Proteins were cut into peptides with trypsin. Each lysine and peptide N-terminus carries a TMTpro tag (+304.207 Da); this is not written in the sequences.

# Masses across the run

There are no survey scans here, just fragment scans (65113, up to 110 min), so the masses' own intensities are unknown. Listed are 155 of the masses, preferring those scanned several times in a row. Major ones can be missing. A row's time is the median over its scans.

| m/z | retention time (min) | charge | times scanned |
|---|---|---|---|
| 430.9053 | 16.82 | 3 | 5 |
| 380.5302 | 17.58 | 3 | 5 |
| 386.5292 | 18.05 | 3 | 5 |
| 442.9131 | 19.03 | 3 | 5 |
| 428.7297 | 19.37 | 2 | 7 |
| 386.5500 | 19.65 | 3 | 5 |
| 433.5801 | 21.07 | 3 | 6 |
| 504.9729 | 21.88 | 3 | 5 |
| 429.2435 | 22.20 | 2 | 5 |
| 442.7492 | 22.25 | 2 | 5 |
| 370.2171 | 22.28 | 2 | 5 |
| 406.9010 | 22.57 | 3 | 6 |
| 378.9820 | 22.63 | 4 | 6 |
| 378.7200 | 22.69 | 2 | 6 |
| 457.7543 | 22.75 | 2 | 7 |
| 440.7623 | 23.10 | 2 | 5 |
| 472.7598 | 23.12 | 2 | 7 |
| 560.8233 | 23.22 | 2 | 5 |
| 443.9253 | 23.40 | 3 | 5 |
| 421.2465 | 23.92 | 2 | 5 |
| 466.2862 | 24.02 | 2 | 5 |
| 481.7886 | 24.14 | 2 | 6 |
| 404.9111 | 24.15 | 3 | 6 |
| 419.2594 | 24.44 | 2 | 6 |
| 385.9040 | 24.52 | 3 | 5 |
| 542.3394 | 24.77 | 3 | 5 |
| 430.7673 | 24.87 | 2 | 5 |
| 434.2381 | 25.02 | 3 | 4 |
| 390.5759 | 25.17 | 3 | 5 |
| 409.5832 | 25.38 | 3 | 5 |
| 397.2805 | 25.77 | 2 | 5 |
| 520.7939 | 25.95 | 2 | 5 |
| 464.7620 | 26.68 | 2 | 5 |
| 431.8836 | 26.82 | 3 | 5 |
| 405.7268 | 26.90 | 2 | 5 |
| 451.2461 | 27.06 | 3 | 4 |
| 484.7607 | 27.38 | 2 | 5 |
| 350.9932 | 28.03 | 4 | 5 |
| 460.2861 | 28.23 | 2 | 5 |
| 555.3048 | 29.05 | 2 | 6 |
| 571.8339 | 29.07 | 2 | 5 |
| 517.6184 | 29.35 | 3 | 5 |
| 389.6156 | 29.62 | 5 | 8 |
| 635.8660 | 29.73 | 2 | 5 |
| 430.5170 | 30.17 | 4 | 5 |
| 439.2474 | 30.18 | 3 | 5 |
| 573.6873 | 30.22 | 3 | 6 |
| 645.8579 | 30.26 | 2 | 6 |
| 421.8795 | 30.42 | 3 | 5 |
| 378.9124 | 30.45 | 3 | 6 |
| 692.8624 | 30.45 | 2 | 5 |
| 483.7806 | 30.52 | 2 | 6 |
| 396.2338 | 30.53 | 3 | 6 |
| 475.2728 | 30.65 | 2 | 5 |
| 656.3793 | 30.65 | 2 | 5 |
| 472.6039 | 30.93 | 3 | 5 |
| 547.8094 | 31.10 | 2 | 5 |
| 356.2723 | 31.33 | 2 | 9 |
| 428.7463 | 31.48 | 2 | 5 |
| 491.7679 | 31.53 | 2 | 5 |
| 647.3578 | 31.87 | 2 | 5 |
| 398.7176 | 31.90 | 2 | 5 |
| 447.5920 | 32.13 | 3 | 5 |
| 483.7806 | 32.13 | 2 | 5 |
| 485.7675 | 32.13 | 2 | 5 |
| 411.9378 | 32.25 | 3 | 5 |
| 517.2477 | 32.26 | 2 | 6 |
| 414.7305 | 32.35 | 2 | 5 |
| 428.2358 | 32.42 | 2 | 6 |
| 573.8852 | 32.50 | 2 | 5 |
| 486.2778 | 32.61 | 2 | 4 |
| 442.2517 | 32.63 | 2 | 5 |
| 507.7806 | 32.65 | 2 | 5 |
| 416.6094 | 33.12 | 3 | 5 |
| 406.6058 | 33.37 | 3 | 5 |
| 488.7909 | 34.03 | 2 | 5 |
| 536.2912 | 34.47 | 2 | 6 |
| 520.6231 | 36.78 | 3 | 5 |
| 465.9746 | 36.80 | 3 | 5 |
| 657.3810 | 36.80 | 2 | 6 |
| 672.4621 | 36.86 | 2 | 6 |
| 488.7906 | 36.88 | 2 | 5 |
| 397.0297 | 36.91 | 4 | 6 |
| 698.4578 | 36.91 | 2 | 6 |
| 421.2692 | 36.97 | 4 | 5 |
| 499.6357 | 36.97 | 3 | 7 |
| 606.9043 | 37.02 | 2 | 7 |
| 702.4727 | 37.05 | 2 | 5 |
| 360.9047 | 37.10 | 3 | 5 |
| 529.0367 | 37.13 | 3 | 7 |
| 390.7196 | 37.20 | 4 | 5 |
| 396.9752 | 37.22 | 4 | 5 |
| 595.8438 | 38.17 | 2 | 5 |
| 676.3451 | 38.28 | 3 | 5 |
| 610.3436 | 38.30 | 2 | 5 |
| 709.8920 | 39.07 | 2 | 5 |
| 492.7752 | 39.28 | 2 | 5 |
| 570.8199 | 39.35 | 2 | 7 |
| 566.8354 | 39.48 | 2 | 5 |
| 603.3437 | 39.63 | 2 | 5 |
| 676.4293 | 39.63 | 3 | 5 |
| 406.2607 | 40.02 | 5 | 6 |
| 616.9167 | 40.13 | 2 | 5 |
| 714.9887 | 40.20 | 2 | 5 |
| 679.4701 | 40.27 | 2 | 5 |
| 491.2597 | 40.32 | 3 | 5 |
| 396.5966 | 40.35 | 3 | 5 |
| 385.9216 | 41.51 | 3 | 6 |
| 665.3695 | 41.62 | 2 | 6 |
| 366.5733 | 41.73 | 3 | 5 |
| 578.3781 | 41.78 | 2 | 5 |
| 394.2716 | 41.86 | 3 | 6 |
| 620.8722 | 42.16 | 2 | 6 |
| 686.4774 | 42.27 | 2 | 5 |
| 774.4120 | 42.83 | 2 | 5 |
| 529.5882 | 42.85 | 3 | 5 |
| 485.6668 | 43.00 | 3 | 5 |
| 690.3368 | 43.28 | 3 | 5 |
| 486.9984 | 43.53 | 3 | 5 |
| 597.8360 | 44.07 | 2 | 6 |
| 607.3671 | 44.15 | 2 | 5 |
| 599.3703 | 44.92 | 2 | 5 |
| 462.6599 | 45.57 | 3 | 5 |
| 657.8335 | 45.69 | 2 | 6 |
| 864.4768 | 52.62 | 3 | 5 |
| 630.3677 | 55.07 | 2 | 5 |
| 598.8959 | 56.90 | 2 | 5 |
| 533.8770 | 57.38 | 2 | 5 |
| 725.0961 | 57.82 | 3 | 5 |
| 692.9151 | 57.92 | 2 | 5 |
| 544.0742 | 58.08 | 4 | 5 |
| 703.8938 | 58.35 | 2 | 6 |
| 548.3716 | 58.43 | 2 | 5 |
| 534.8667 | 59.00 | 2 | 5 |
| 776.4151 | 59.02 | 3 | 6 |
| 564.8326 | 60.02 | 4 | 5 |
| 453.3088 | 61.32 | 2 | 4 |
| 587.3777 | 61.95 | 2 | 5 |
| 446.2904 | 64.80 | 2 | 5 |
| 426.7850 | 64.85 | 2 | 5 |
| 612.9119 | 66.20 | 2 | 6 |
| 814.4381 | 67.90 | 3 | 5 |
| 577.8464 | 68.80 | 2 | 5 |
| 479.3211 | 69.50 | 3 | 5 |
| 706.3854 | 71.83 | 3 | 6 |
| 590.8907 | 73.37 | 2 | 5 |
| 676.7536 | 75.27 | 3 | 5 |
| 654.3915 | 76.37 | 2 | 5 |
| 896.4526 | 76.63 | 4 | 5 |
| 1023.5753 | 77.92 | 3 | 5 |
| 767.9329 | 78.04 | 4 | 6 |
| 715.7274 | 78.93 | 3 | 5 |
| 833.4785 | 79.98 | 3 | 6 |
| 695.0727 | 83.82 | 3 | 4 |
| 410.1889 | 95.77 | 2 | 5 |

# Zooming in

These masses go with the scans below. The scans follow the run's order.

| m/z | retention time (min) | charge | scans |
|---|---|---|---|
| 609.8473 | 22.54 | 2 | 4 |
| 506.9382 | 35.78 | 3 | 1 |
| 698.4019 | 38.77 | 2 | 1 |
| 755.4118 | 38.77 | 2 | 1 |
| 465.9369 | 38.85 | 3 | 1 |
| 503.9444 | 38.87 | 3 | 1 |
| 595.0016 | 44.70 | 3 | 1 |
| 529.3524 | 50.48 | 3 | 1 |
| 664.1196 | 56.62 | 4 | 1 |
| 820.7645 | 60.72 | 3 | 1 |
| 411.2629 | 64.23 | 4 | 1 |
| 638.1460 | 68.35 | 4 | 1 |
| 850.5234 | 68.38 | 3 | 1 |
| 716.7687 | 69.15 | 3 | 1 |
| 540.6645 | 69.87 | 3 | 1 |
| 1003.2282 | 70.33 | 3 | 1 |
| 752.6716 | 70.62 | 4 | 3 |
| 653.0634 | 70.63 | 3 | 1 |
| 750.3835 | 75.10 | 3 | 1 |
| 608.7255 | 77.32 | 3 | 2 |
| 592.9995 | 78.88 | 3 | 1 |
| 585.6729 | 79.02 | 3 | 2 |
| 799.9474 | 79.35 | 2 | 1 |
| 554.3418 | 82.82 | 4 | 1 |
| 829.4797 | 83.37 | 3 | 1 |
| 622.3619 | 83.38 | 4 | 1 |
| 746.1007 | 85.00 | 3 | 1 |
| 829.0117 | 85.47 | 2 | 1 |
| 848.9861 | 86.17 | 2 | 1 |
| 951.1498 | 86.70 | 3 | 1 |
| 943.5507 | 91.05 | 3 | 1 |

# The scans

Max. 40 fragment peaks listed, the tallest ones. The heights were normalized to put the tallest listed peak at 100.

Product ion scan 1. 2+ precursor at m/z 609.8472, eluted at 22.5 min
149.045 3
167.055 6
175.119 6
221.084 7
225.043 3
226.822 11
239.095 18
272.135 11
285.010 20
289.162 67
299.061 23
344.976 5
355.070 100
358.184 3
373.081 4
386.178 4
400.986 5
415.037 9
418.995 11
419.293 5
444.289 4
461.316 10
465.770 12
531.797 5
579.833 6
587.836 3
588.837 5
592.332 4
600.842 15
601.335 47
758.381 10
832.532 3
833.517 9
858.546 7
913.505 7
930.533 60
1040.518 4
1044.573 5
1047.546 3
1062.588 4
Candidate: RPVTGN[Deamidated]NR
How sure: about even, 40%
Other candidates: other, about even, 60%
Peak identities:
y1: 175.12
y2-NH3: 272.14
y2: 289.16
y3-H2O: 386.18
b1: 461.32
b6(2+): 465.77
parent-H2O(2+): 600.84
parent-NH3(2+): 601.34
y7: 758.38
b6-NH3: 913.51
b6: 930.53
b7: 1044.57

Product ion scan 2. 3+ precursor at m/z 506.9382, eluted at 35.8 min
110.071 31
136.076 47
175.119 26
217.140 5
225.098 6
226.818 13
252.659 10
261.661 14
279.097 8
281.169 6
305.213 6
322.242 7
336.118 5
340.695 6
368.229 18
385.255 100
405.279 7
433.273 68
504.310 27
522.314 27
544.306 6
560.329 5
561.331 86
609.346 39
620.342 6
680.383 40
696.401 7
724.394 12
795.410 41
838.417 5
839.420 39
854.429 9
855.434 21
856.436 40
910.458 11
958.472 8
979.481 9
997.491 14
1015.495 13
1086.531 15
Candidate: QAGYDASHPLR
How sure: almost certain, 99%
Peak identities:
imm(H): 110.07
imm(Y): 136.08
y1: 175.12
SH internal: 225.10
y4(2+): 261.66
YD internal: 279.10
tag ion: 305.21
GYD internal: 336.12
y6(2+): 340.70
y3-NH3: 368.23
y3: 385.26
a1: 405.28
b1: 433.27
b2: 504.31
y4: 522.31
b3-NH3: 544.31
b3: 561.33
y5: 609.35
y6: 680.38
a4: 696.40
b4: 724.39
y7: 795.41
b5: 839.42
b6: 910.46
y8: 958.47
b7-H2O: 979.48
b7: 997.49
y9: 1015.50
y10: 1086.53

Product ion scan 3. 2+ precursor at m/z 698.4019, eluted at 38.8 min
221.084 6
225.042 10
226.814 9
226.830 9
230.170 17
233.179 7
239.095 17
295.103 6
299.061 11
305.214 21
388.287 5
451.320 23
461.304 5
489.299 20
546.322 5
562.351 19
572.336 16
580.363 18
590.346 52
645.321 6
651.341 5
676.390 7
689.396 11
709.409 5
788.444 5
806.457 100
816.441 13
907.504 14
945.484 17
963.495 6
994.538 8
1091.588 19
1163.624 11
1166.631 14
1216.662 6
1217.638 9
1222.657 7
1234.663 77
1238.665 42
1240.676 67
Candidate: PSTPEEK
How sure: almost certain, 99%
Peak identities:
tag ion: 305.21
y1: 451.32
a2: 461.30
b2: 489.30
a3: 562.35
b3-H2O: 572.34
y2: 580.36
b3: 590.35
parent-H2O(2+): 689.40
y3: 709.41
y4-H2O: 788.44
y4: 806.46
b5: 816.44
y5: 907.50
b6: 945.48
y6: 994.54

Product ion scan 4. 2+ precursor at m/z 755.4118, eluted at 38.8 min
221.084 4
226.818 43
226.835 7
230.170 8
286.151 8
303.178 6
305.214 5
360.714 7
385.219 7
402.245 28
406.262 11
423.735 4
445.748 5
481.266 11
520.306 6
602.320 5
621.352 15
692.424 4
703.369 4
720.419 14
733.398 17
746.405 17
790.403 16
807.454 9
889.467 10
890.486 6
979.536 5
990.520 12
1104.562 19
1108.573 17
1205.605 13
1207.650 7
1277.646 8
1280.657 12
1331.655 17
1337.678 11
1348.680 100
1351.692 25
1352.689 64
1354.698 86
Candidate: TNTVSTAEVGAR
How sure: almost certain, 99%
Peak identities:
y3-NH3: 286.15
y3: 303.18
tag ion: 305.21
y4-NH3: 385.22
y4: 402.25
b1: 406.26
b2: 520.31
y6: 602.32
b3: 621.35
a4: 692.42
y7: 703.37
b4: 720.42
parent-H2O(2+): 746.41
y8: 790.40
b5: 807.45
y9: 889.47
b6-H2O: 890.49
b7: 979.54
y10: 990.52
y11: 1104.56
b8: 1108.57
b9: 1207.65

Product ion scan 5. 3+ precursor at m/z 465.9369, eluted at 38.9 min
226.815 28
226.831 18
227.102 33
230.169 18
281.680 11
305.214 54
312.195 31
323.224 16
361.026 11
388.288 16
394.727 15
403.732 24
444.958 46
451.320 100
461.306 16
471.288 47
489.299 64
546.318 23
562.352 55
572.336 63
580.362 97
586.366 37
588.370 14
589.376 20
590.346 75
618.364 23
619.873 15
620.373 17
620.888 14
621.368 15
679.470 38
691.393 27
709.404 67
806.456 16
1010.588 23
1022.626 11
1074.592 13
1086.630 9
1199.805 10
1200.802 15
Same neutral mass as scan 3, in a different charge state and at about the same time. Shared peaks include that scan's b2, b3, y1, y2, y3 and y4.
Candidate: PSTPEEK
How sure: almost certain, 99%
Peak identities:
PE internal: 227.10
y2-H2O(2+): 281.68
tag ion: 305.21
y4-H2O(2+): 394.73
y4(2+): 403.73
y1: 451.32
a2: 461.31
b2-H2O: 471.29
b2: 489.30
a3: 562.35
b3-H2O: 572.34
y2: 580.36
b3: 590.35
y3-H2O: 691.39
y3: 709.40
y4: 806.46

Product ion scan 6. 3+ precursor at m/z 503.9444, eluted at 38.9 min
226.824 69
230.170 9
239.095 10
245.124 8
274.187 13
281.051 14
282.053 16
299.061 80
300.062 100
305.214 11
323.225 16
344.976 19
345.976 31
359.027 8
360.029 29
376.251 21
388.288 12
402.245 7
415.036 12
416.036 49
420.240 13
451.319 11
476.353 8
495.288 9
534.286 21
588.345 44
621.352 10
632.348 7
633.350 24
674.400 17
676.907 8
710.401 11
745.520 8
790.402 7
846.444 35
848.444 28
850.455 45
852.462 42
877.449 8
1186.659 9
The same neutral mass as scan 4, in a different charge state and at about the same time. Recurring here: scan 4's b3, y4 and y8.
Candidate: TNTVSTAEVGAR
How sure: highly likely, 90%
Peak identities:
tag ion: 305.21
y4: 402.25
b3: 621.35
y8: 790.40

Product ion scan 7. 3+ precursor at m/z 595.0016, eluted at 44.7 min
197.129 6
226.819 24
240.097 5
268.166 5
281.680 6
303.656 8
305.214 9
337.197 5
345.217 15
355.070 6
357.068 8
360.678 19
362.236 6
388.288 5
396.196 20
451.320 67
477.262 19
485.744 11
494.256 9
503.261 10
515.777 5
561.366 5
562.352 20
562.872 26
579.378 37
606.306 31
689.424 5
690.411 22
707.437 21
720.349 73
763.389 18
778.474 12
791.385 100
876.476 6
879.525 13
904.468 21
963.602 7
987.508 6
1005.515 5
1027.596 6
Candidate: GDENALTAQQK
How sure: almost certain, 99%
Peak identities:
y2-NH3(2+): 281.68
tag ion: 305.21
b1: 362.24
y1: 451.32
b2: 477.26
y2-H2O: 561.37
y2-NH3: 562.35
y2: 579.38
b3: 606.31
y3-H2O: 689.42
y3-NH3: 690.41
y3: 707.44
b4: 720.35
a5: 763.39
y4: 778.47
b5: 791.39
a6: 876.48
y5: 879.53
b6: 904.47
b7-H2O: 987.51
b7: 1005.52

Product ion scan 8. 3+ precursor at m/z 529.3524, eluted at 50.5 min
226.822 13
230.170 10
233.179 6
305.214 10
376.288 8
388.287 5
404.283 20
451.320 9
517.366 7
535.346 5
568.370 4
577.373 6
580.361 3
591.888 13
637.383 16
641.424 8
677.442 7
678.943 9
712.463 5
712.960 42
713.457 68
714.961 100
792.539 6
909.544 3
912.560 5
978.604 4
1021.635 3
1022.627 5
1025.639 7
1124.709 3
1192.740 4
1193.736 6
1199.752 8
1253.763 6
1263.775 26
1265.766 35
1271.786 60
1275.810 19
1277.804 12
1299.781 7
Candidate: unknown

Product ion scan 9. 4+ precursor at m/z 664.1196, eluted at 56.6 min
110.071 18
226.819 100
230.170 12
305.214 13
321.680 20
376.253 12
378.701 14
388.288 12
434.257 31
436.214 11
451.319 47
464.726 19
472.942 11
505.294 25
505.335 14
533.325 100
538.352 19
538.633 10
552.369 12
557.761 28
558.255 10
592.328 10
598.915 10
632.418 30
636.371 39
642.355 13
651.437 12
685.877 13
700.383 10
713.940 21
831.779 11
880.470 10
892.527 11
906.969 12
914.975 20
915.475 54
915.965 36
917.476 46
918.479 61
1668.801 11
Candidate: AEHNDGADIDDLKVTK
How sure: almost certain, 99%
Peak identities:
imm(H): 110.07
tag ion: 305.21
b3(2+): 321.68
b1: 376.25
b4(2+): 378.70
b5(2+): 436.21
y1: 451.32
b6(2+): 464.73
b2: 505.29
y2: 552.37
b8(2+): 557.76
y5(2+): 598.92
b3: 642.36
y3: 651.44
y7(2+): 713.94

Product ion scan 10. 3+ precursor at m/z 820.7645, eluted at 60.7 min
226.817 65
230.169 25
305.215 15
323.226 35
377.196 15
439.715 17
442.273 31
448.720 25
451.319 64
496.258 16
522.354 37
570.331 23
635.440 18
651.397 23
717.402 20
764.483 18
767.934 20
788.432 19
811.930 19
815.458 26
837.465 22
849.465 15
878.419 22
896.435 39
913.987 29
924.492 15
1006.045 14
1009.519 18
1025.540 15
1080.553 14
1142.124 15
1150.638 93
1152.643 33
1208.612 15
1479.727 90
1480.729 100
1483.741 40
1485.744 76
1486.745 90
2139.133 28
Candidate: LM[Oxidation]DDTIAQVQTSGEAEK
How sure: highly likely, 95%
Peak identities:
tag ion: 305.22
y1: 451.32
y3: 651.40
y5: 837.47
b5-H2O: 878.42
b5: 896.44
y6: 924.49
b6: 1009.52
y7: 1025.54
b7: 1080.55
b8: 1208.61

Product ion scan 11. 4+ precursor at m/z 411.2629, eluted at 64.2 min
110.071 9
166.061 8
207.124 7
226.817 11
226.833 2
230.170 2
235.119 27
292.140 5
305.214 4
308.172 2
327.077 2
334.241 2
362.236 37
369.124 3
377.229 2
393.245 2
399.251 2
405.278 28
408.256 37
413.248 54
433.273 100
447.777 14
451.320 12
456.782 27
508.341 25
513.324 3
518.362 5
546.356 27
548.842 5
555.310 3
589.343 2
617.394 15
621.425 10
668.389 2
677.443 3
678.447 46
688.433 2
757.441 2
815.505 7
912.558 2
Candidate: GAIALPHGLGK
How sure: almost certain, 99%
Peak identities:
imm(H): 110.07
PH-CO internal: 207.12
PH internal: 235.12
PHG internal: 292.14
tag ion: 305.21
HGL internal: 308.17
a1: 334.24
b1: 362.24
a2: 405.28
y5(2+): 408.26
b2: 433.27
y1: 451.32
y6(2+): 456.78
y2: 508.34
y7(2+): 513.32
a3: 518.36
b3: 546.36
y8(2+): 548.84
b4: 617.39
y3: 621.43
y4: 678.45
y5: 815.51
y6: 912.56

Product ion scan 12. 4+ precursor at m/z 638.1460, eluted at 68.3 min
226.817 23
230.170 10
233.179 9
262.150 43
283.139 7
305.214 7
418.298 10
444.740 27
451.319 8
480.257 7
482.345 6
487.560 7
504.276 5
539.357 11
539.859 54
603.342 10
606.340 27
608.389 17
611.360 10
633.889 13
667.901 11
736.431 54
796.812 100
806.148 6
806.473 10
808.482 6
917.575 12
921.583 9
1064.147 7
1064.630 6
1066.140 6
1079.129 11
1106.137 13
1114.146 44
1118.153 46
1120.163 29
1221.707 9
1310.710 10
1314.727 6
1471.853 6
Candidate: LKLDHLGKEVLESR
How sure: almost certain, 99%
Peak identities:
y2: 262.15
tag ion: 305.21
b1: 418.30
b3(2+): 482.35
y4: 504.28
b4(2+): 539.86
y5: 603.34
b5(2+): 608.39
y8(2+): 611.36
parent-NH3(4+): 633.89
y9(2+): 667.90
y10(2+): 736.43
y8: 1221.71
y10: 1471.85

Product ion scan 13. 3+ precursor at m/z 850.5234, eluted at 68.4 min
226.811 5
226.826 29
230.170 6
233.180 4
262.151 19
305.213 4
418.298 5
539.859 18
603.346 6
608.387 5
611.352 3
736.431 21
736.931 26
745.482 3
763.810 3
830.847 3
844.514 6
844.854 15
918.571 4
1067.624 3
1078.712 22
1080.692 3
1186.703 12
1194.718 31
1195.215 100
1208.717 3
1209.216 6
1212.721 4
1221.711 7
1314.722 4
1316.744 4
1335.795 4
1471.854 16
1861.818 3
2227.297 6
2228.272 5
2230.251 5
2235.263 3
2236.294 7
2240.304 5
The same neutral mass as scan 12, in a different charge state and at about the same time. The peaks in common include that scan's b1, b4(2+), b5(2+), y2, y5, y8, y10 and y10(2+).
Candidate: LKLDHLGKEVLESR
How sure: highly likely, 90%
Peak identities:
y2: 262.15
tag ion: 305.21
b1: 418.30
b4(2+): 539.86
y5: 603.35
b5(2+): 608.39
y10(2+): 736.43
y10(2+)+i: 736.93
parent-H2O(3+): 844.51
parent-NH3(3+): 844.85
b4: 1078.71
y8: 1221.71
y10: 1471.85

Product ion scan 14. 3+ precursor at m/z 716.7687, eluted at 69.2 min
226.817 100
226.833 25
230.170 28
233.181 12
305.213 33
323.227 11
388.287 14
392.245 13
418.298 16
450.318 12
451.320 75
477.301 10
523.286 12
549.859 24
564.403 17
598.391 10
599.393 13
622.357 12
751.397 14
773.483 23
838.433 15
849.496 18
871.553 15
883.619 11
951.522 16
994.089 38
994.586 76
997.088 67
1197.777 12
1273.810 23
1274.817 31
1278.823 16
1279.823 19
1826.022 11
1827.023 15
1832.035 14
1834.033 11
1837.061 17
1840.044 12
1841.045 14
Candidate: SMVESLVSQKK
How sure: almost certain, 99%
Peak identities:
tag ion: 305.21
b1: 392.25
y1: 451.32
b2: 523.29
y4(2+): 549.86
y5(2+): 599.39
b3: 622.36
b4: 751.40
b5: 838.43
b10(2+): 849.50
y2: 883.62
b6: 951.52
y5: 1197.78

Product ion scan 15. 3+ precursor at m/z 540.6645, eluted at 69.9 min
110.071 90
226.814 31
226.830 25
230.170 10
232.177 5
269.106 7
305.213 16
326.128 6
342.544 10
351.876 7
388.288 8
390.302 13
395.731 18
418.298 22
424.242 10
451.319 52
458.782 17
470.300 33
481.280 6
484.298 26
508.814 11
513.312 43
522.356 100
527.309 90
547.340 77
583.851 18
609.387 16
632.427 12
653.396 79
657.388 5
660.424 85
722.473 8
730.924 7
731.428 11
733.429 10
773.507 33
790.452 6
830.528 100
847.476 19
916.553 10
Candidate: IELIGHMAK
How sure: almost certain, 99%
Peak identities:
imm(H): 110.07
HM internal: 269.11
tag ion: 305.21
GHM internal: 326.13
a1: 390.30
y4(2+): 395.73
b1: 418.30
y5(2+): 424.24
y1: 451.32
b6(2+): 484.30
y2: 522.36
b2: 547.34
a3: 632.43
y3: 653.40
b3: 660.42
b4: 773.51
y4: 790.45
b5: 830.53
y5: 847.48

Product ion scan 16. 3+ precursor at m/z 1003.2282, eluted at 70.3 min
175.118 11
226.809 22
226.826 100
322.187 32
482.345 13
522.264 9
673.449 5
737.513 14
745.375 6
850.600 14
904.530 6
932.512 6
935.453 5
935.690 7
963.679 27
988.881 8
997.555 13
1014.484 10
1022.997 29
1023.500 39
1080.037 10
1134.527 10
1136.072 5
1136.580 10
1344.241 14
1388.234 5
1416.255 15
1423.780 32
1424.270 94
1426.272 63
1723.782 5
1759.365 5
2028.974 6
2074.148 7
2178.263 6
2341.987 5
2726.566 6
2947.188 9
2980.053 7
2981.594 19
Candidate: KLIPPSQTFPRPAPMSEAEFR
How sure: highly likely, 90%
Peak identities:
y1: 175.12
y2: 322.19
b3(2+): 482.35
y4: 522.26
b1: 737.51
b2: 850.60
a3: 935.69
b3: 963.68
parent-NH3(3+): 997.56
y18-NH3(2+): 1014.48
y18(2+): 1023.00
y18(2+)+i: 1023.50
y10: 1134.53
y20(2+): 1136.07
y20(2+)+i: 1136.58

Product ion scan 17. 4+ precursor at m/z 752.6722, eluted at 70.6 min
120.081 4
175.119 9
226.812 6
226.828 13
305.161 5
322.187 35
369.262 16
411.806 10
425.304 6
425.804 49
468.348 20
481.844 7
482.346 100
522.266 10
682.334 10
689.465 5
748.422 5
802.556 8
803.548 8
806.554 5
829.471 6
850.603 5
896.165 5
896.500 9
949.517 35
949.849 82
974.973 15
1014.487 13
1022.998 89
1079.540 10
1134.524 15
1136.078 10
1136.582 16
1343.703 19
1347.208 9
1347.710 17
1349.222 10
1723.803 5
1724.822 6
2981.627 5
The same neutral mass as scan 16, at another charge and at about the same time. Recurring here: that scan's b2, b3(2+), y1, y2, y4, y10, y18(2+) and y20(2+).
Candidate: KLIPPSQTFPRPAPMSEAEFR
How sure: highly likely, 90%
Peak identities:
imm(F): 120.08
y1: 175.12
y2-NH3: 305.16
y2: 322.19
b1(2+): 369.26
b2(2+): 425.80
b3(2+): 482.35
y4: 522.27
y18(3+): 682.33
parent-NH3(4+): 748.42
b17(3+): 829.47
b2: 850.60
b19(3+): 896.17
b19(3+)+i: 896.50
y18-NH3(2+): 1014.49
y18(2+): 1023.00
y19(2+): 1079.54
y10: 1134.52
y20(2+): 1136.08
y20(2+)+i: 1136.58

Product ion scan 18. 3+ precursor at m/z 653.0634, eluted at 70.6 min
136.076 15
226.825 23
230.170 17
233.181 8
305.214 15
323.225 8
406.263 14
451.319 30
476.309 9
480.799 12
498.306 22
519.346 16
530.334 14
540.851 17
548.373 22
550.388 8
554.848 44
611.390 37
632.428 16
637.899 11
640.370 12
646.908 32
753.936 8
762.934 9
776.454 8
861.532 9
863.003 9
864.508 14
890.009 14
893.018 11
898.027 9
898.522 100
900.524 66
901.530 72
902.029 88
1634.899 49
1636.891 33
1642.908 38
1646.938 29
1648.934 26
Candidate: TLLTQFRDQVK
How sure: highly likely, 90%
Peak identities:
tag ion: 305.21
b1: 406.26
y1: 451.32
b2: 519.35
y2: 550.39
b3: 632.43
b8(2+): 640.37
b10(2+): 753.94
y10(2+): 776.45
b5: 861.53

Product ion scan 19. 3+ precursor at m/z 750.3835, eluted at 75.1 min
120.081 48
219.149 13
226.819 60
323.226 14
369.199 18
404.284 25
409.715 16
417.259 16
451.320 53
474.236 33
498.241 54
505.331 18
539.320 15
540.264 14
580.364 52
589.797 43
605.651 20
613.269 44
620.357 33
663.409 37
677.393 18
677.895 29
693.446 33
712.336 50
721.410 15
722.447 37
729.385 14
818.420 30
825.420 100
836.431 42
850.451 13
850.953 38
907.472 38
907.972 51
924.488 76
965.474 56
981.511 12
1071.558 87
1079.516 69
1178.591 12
Candidate: VTDESENVFVLVDEGHR
How sure: almost certain, 99%
Peak identities:
imm(F): 120.08
y3: 369.20
b1: 404.28
y4: 498.24
b2: 505.33
y5: 613.27
b3: 620.36
y6: 712.34
b5-H2O: 818.42
y7: 825.42
b5: 836.43
y8: 924.49
b6: 965.47
y9: 1071.56
b7: 1079.52
b8: 1178.59

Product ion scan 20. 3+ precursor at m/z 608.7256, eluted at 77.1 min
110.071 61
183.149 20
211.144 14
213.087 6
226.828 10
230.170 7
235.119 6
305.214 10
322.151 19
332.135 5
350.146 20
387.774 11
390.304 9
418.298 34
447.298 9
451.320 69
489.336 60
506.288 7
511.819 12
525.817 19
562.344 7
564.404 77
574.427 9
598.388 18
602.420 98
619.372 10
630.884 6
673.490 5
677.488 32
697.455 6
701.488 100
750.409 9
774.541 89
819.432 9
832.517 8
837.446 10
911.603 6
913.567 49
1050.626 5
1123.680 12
Candidate: LAIVPDHPLLK
How sure: almost certain, 99%
Peak identities:
imm(H): 110.07
PL-CO internal: 183.15
PL internal: 211.14
PD internal: 213.09
HP internal: 235.12
tag ion: 305.21
PDH internal: 350.15
y4(2+): 387.77
a1: 390.30
b1: 418.30
y1: 451.32
b2: 489.34
b7(2+): 525.82
y7(2+): 562.34
y2: 564.40
a3: 574.43
b3: 602.42
b9(2+): 630.88
a4: 673.49
y3: 677.49
b4: 701.49
y4: 774.54
y5: 911.60
b6: 913.57
b7: 1050.63
y7: 1123.68

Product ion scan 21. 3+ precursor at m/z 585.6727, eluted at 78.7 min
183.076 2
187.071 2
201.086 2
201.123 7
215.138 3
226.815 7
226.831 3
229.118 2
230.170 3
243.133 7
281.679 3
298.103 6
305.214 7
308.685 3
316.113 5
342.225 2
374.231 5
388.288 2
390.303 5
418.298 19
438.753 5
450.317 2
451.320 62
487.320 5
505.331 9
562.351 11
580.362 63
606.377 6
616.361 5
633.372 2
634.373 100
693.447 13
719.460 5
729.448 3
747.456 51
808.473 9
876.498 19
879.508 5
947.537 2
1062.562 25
Candidate: ISEIEADLEK
How sure: almost certain, 99%
Peak identities:
EA-H2O internal: 183.08
AD internal: 187.07
EA internal: 201.09
DL-CO internal: 201.12
EI-CO internal: 215.14
DL internal: 229.12
EI internal: 243.13
y2-H2O(2+): 281.68
EAD-H2O internal: 298.10
tag ion: 305.21
EAD internal: 316.11
a1: 390.30
b1: 418.30
y1: 451.32
b2-H2O: 487.32
b2: 505.33
y2-H2O: 562.35
y2: 580.36
a3: 606.38
b3-H2O: 616.36
b3: 634.37
y3: 693.45
a4: 719.46
b4-H2O: 729.45
b4: 747.46
y4: 808.47
b5: 876.50
y5: 879.51
b6: 947.54
b7: 1062.56

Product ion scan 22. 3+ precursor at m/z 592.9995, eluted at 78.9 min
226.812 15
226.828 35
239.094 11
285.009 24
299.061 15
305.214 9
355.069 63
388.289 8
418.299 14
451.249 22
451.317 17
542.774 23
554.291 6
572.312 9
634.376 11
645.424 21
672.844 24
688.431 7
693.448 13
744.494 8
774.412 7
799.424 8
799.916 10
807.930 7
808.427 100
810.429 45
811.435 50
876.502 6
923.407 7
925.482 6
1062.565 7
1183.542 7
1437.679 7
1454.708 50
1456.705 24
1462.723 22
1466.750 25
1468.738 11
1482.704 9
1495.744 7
Candidate: ISEIEADLEK + a sodium ion in place of a proton (+21.982 Da) (site open)
How sure: about even, 40%
Other candidates: other, about even, 60%
Peak identities:
tag ion: 305.21
b1: 418.30
y5(2+): 451.25
y1: 451.32
y7(2+): 572.31
b3: 634.38
b5: 876.50
b7: 1062.57

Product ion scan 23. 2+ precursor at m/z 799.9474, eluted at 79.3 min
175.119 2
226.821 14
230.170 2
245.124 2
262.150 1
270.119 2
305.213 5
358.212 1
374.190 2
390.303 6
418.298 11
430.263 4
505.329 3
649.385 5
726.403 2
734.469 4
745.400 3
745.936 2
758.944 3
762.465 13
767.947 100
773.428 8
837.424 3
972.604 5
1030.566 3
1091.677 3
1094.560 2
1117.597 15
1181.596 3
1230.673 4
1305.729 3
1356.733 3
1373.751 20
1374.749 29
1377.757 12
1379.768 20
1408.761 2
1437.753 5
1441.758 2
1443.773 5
Candidate: ISSGLPIFAM[Oxidation]SR
How sure: almost certain, 99%
Peak identities:
y1: 175.12
y2-NH3: 245.12
y2: 262.15
tag ion: 305.21
a1: 390.30
b1: 418.30
b2: 505.33
b4: 649.39
a5: 734.47
b5: 762.47
parent-CH4SO(2+): 767.95
y7-CH4SO: 773.43
y7: 837.42
b7: 972.60
y10-CH4SO: 1030.57
y10: 1094.56
y11-CH4SO: 1117.60
y11: 1181.60

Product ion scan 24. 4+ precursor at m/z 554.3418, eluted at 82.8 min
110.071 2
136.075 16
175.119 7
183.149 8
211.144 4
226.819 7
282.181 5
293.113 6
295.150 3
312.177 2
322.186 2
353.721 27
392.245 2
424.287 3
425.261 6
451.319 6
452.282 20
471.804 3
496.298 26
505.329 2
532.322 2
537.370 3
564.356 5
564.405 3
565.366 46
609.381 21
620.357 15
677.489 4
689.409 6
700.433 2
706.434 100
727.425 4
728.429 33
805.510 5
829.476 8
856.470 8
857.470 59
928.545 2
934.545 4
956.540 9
Candidate: SLDINQIALHQLIK
How sure: highly likely, 90%
Peak identities:
imm(H): 110.07
b1: 392.25
y1: 451.32
y5(2+): 471.80
b2: 505.33
y2: 564.41
b3: 620.36
y3: 677.49
b5-H2O: 829.48

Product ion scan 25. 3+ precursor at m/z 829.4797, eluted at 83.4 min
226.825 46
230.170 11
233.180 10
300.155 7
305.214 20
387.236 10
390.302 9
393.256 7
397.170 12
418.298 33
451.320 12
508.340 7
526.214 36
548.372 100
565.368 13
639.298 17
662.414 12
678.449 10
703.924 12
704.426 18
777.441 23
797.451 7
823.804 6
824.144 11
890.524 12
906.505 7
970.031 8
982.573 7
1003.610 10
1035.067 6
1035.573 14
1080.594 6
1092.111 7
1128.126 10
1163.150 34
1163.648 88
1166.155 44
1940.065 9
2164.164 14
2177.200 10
Candidate: LFISEADRVGIGTFQPK
How sure: highly likely, 90%
Peak identities:
tag ion: 305.21
a1: 390.30
b1: 418.30
y1: 451.32
y2: 548.37
b2: 565.37
b3: 678.45
y10(2+): 703.92
y10(2+)+i: 704.43
parent-NH3(3+): 823.80
parent-NH3(3+)+i: 824.14
b15(2+): 970.03
y16(2+): 1035.07
y16(2+)+i: 1035.57
b7: 1080.59

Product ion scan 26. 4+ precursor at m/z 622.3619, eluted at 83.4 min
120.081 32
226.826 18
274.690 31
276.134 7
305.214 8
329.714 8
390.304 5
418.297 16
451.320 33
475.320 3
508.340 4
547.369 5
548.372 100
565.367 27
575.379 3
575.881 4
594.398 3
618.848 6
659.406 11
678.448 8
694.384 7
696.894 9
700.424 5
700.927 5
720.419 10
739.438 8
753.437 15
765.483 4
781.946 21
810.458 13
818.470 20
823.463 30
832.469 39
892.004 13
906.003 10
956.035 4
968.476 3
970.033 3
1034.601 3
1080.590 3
Same neutral mass as scan 25, in a different charge state and at about the same time. Recurring here: that scan's b1, b2, b3, b7, b15(2+), y1 and y2.
Candidate: LFISEADRVGIGTFQPK
How sure: almost certain, 99%
Peak identities:
imm(F): 120.08
y2(2+): 274.69
FQ internal: 276.13
tag ion: 305.21
a1: 390.30
b1: 418.30
y1: 451.32
y2: 548.37
b2: 565.37
b8(2+): 618.85
y3-NH3: 659.41
b3: 678.45
b10(2+): 696.89
b11(2+): 753.44
b4: 765.48
b12(2+): 781.95
b13-H2O(2+): 823.46
b13(2+): 832.47
b14(2+): 906.00
b15(2+): 970.03
b7: 1080.59

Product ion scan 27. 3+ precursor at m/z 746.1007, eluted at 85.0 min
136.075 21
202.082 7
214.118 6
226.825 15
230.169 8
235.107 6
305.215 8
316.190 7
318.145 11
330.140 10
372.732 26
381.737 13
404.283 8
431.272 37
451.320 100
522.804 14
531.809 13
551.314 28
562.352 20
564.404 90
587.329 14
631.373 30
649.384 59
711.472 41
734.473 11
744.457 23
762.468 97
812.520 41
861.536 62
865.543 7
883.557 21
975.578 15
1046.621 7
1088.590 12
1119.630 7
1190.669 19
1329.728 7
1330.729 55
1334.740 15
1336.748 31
Candidate: GSLSIVNSGAYATFLK
How sure: almost certain, 99%
Peak identities:
imm(Y): 136.08
NS internal: 202.08
VN internal: 214.12
AY internal: 235.11
tag ion: 305.22
NSGA internal: 330.14
y1: 451.32
b3: 562.35
y2: 564.40
b4-H2O: 631.37
b4: 649.38
y3: 711.47
a5: 734.47
b5-H2O: 744.46
b5: 762.47
y4: 812.52
b6: 861.54
y5-H2O: 865.54
y5: 883.56
b7: 975.58
y6: 1046.62
b9: 1119.63
b10: 1190.67

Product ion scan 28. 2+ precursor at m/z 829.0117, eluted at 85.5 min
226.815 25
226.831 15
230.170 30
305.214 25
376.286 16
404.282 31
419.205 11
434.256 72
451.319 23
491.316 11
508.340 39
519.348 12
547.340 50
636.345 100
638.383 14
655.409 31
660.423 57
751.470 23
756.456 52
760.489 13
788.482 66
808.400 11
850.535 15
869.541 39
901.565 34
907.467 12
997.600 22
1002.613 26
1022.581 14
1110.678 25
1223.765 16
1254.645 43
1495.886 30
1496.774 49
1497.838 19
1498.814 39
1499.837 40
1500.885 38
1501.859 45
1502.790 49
Candidate: EILQLTFGK
How sure: almost certain, 99%
Peak identities:
tag ion: 305.21
b1: 434.26
y1: 451.32
y2-NH3: 491.32
y2: 508.34
a2: 519.35
b2: 547.34
y3-NH3: 638.38
y3: 655.41
b3: 660.42
y4: 756.46
a4: 760.49
b4: 788.48
y5: 869.54
b5: 901.57
y6: 997.60
b6: 1002.61
y7: 1110.68
y8: 1223.77

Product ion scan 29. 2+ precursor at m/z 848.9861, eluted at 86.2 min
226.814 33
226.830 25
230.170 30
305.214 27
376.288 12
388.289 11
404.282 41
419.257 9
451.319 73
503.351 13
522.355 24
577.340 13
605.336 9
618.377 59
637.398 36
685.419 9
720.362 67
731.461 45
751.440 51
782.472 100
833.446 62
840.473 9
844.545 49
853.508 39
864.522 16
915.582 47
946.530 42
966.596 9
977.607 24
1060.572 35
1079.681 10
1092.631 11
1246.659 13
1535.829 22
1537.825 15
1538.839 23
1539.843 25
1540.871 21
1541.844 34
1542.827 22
Candidate: GGWDLINWK
How sure: almost certain, 99%
Peak identities:
tag ion: 305.21
b2: 419.26
y1: 451.32
a3: 577.34
b3: 605.34
y2: 637.40
b4: 720.36
y3: 751.44
b5: 833.45
parent-NH3(2+): 840.47
y4: 864.52
b6: 946.53
y5: 977.61
b7: 1060.57
y6: 1092.63
b8: 1246.66
Probable second peptide in the scan: VVDLLAPYAK, charge 2, m/z 849.03; its peaks: b2 503.35, y2 522.36, b3 618.38, y3 685.42, b4 731.46, y4 782.47, b5 844.55, y5 853.51, b6 915.58, y6 966.60, y7 1079.68

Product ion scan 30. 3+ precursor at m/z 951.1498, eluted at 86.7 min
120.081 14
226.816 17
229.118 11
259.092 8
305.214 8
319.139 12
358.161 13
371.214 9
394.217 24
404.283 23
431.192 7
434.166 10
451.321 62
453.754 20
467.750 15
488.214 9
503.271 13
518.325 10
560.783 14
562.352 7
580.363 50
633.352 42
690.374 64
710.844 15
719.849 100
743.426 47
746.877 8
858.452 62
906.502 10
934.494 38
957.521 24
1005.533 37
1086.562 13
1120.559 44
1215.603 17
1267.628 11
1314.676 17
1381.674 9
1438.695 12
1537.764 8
Candidate: VNDGPFADFNGVVEEVDYEK
How sure: almost certain, 99%
Peak identities:
imm(F): 120.08
VE internal: 229.12
EE internal: 259.09
tag ion: 305.21
FNG internal: 319.14
VEE internal: 358.16
b1: 404.28
PFAD internal: 431.19
DFNG internal: 434.17
y1: 451.32
b2: 518.33
y2-H2O: 562.35
y2: 580.36
b3: 633.35
b4: 690.37
y3: 743.43
y4: 858.45
a6: 906.50
b6: 934.49
y5: 957.52
b7: 1005.53
y6: 1086.56
b8: 1120.56
y7: 1215.60
b9: 1267.63
y8: 1314.68
b10: 1381.67
b11: 1438.70
b12: 1537.76

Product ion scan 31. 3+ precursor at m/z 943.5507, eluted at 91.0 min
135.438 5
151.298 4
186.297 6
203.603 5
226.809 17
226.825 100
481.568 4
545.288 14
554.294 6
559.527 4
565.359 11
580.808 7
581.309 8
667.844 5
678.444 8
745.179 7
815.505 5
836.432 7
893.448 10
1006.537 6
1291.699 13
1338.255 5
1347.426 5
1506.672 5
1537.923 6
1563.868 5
Candidate: ATETEGITALPGAIALLSHLNK
How sure: highly likely, 90%
Peak identities:
y2: 565.36
y3: 678.44
y4: 815.51
b5: 836.43
b6: 893.45
b7: 1006.54
b10: 1291.70
y12: 1537.92

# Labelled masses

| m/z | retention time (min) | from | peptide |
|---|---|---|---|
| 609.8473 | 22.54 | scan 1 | RPVTGN[Deamidated]NR (only a guess) |
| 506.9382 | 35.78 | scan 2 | QAGYDASHPLR |
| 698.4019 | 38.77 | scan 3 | PSTPEEK |
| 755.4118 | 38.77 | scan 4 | TNTVSTAEVGAR |
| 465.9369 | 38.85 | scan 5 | PSTPEEK |
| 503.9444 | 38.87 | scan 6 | TNTVSTAEVGAR |
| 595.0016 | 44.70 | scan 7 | GDENALTAQQK |
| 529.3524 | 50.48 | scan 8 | not assigned |
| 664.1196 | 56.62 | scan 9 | AEHNDGADIDDLKVTK |
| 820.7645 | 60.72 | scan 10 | LM[Oxidation]DDTIAQVQTSGEAEK |
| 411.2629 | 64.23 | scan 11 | GAIALPHGLGK |
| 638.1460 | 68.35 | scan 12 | LKLDHLGKEVLESR |
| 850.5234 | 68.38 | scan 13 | LKLDHLGKEVLESR |
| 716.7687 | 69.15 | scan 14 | SMVESLVSQKK |
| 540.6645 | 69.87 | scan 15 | IELIGHMAK |
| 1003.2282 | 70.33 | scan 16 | KLIPPSQTFPRPAPMSEAEFR |
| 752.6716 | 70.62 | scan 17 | KLIPPSQTFPRPAPMSEAEFR |
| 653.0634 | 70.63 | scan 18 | TLLTQFRDQVK |
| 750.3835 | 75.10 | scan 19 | VTDESENVFVLVDEGHR |
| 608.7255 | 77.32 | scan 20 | LAIVPDHPLLK |
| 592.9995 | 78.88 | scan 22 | ISEIEADLEK with a sodium ion in place of a proton (+21.982 Da) (unlocalised) (only a guess) |
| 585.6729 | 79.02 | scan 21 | ISEIEADLEK |
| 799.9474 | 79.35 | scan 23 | ISSGLPIFAM[Oxidation]SR |
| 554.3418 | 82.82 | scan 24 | SLDINQIALHQLIK |
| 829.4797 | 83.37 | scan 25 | LFISEADRVGIGTFQPK |
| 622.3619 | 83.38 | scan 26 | LFISEADRVGIGTFQPK |
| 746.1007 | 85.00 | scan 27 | GSLSIVNSGAYATFLK |
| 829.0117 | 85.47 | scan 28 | EILQLTFGK |
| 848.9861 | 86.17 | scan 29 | GGWDLINWK |
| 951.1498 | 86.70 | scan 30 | VNDGPFADFNGVVEEVDYEK |
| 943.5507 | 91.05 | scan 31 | ATETEGITALPGAIALLSHLNK |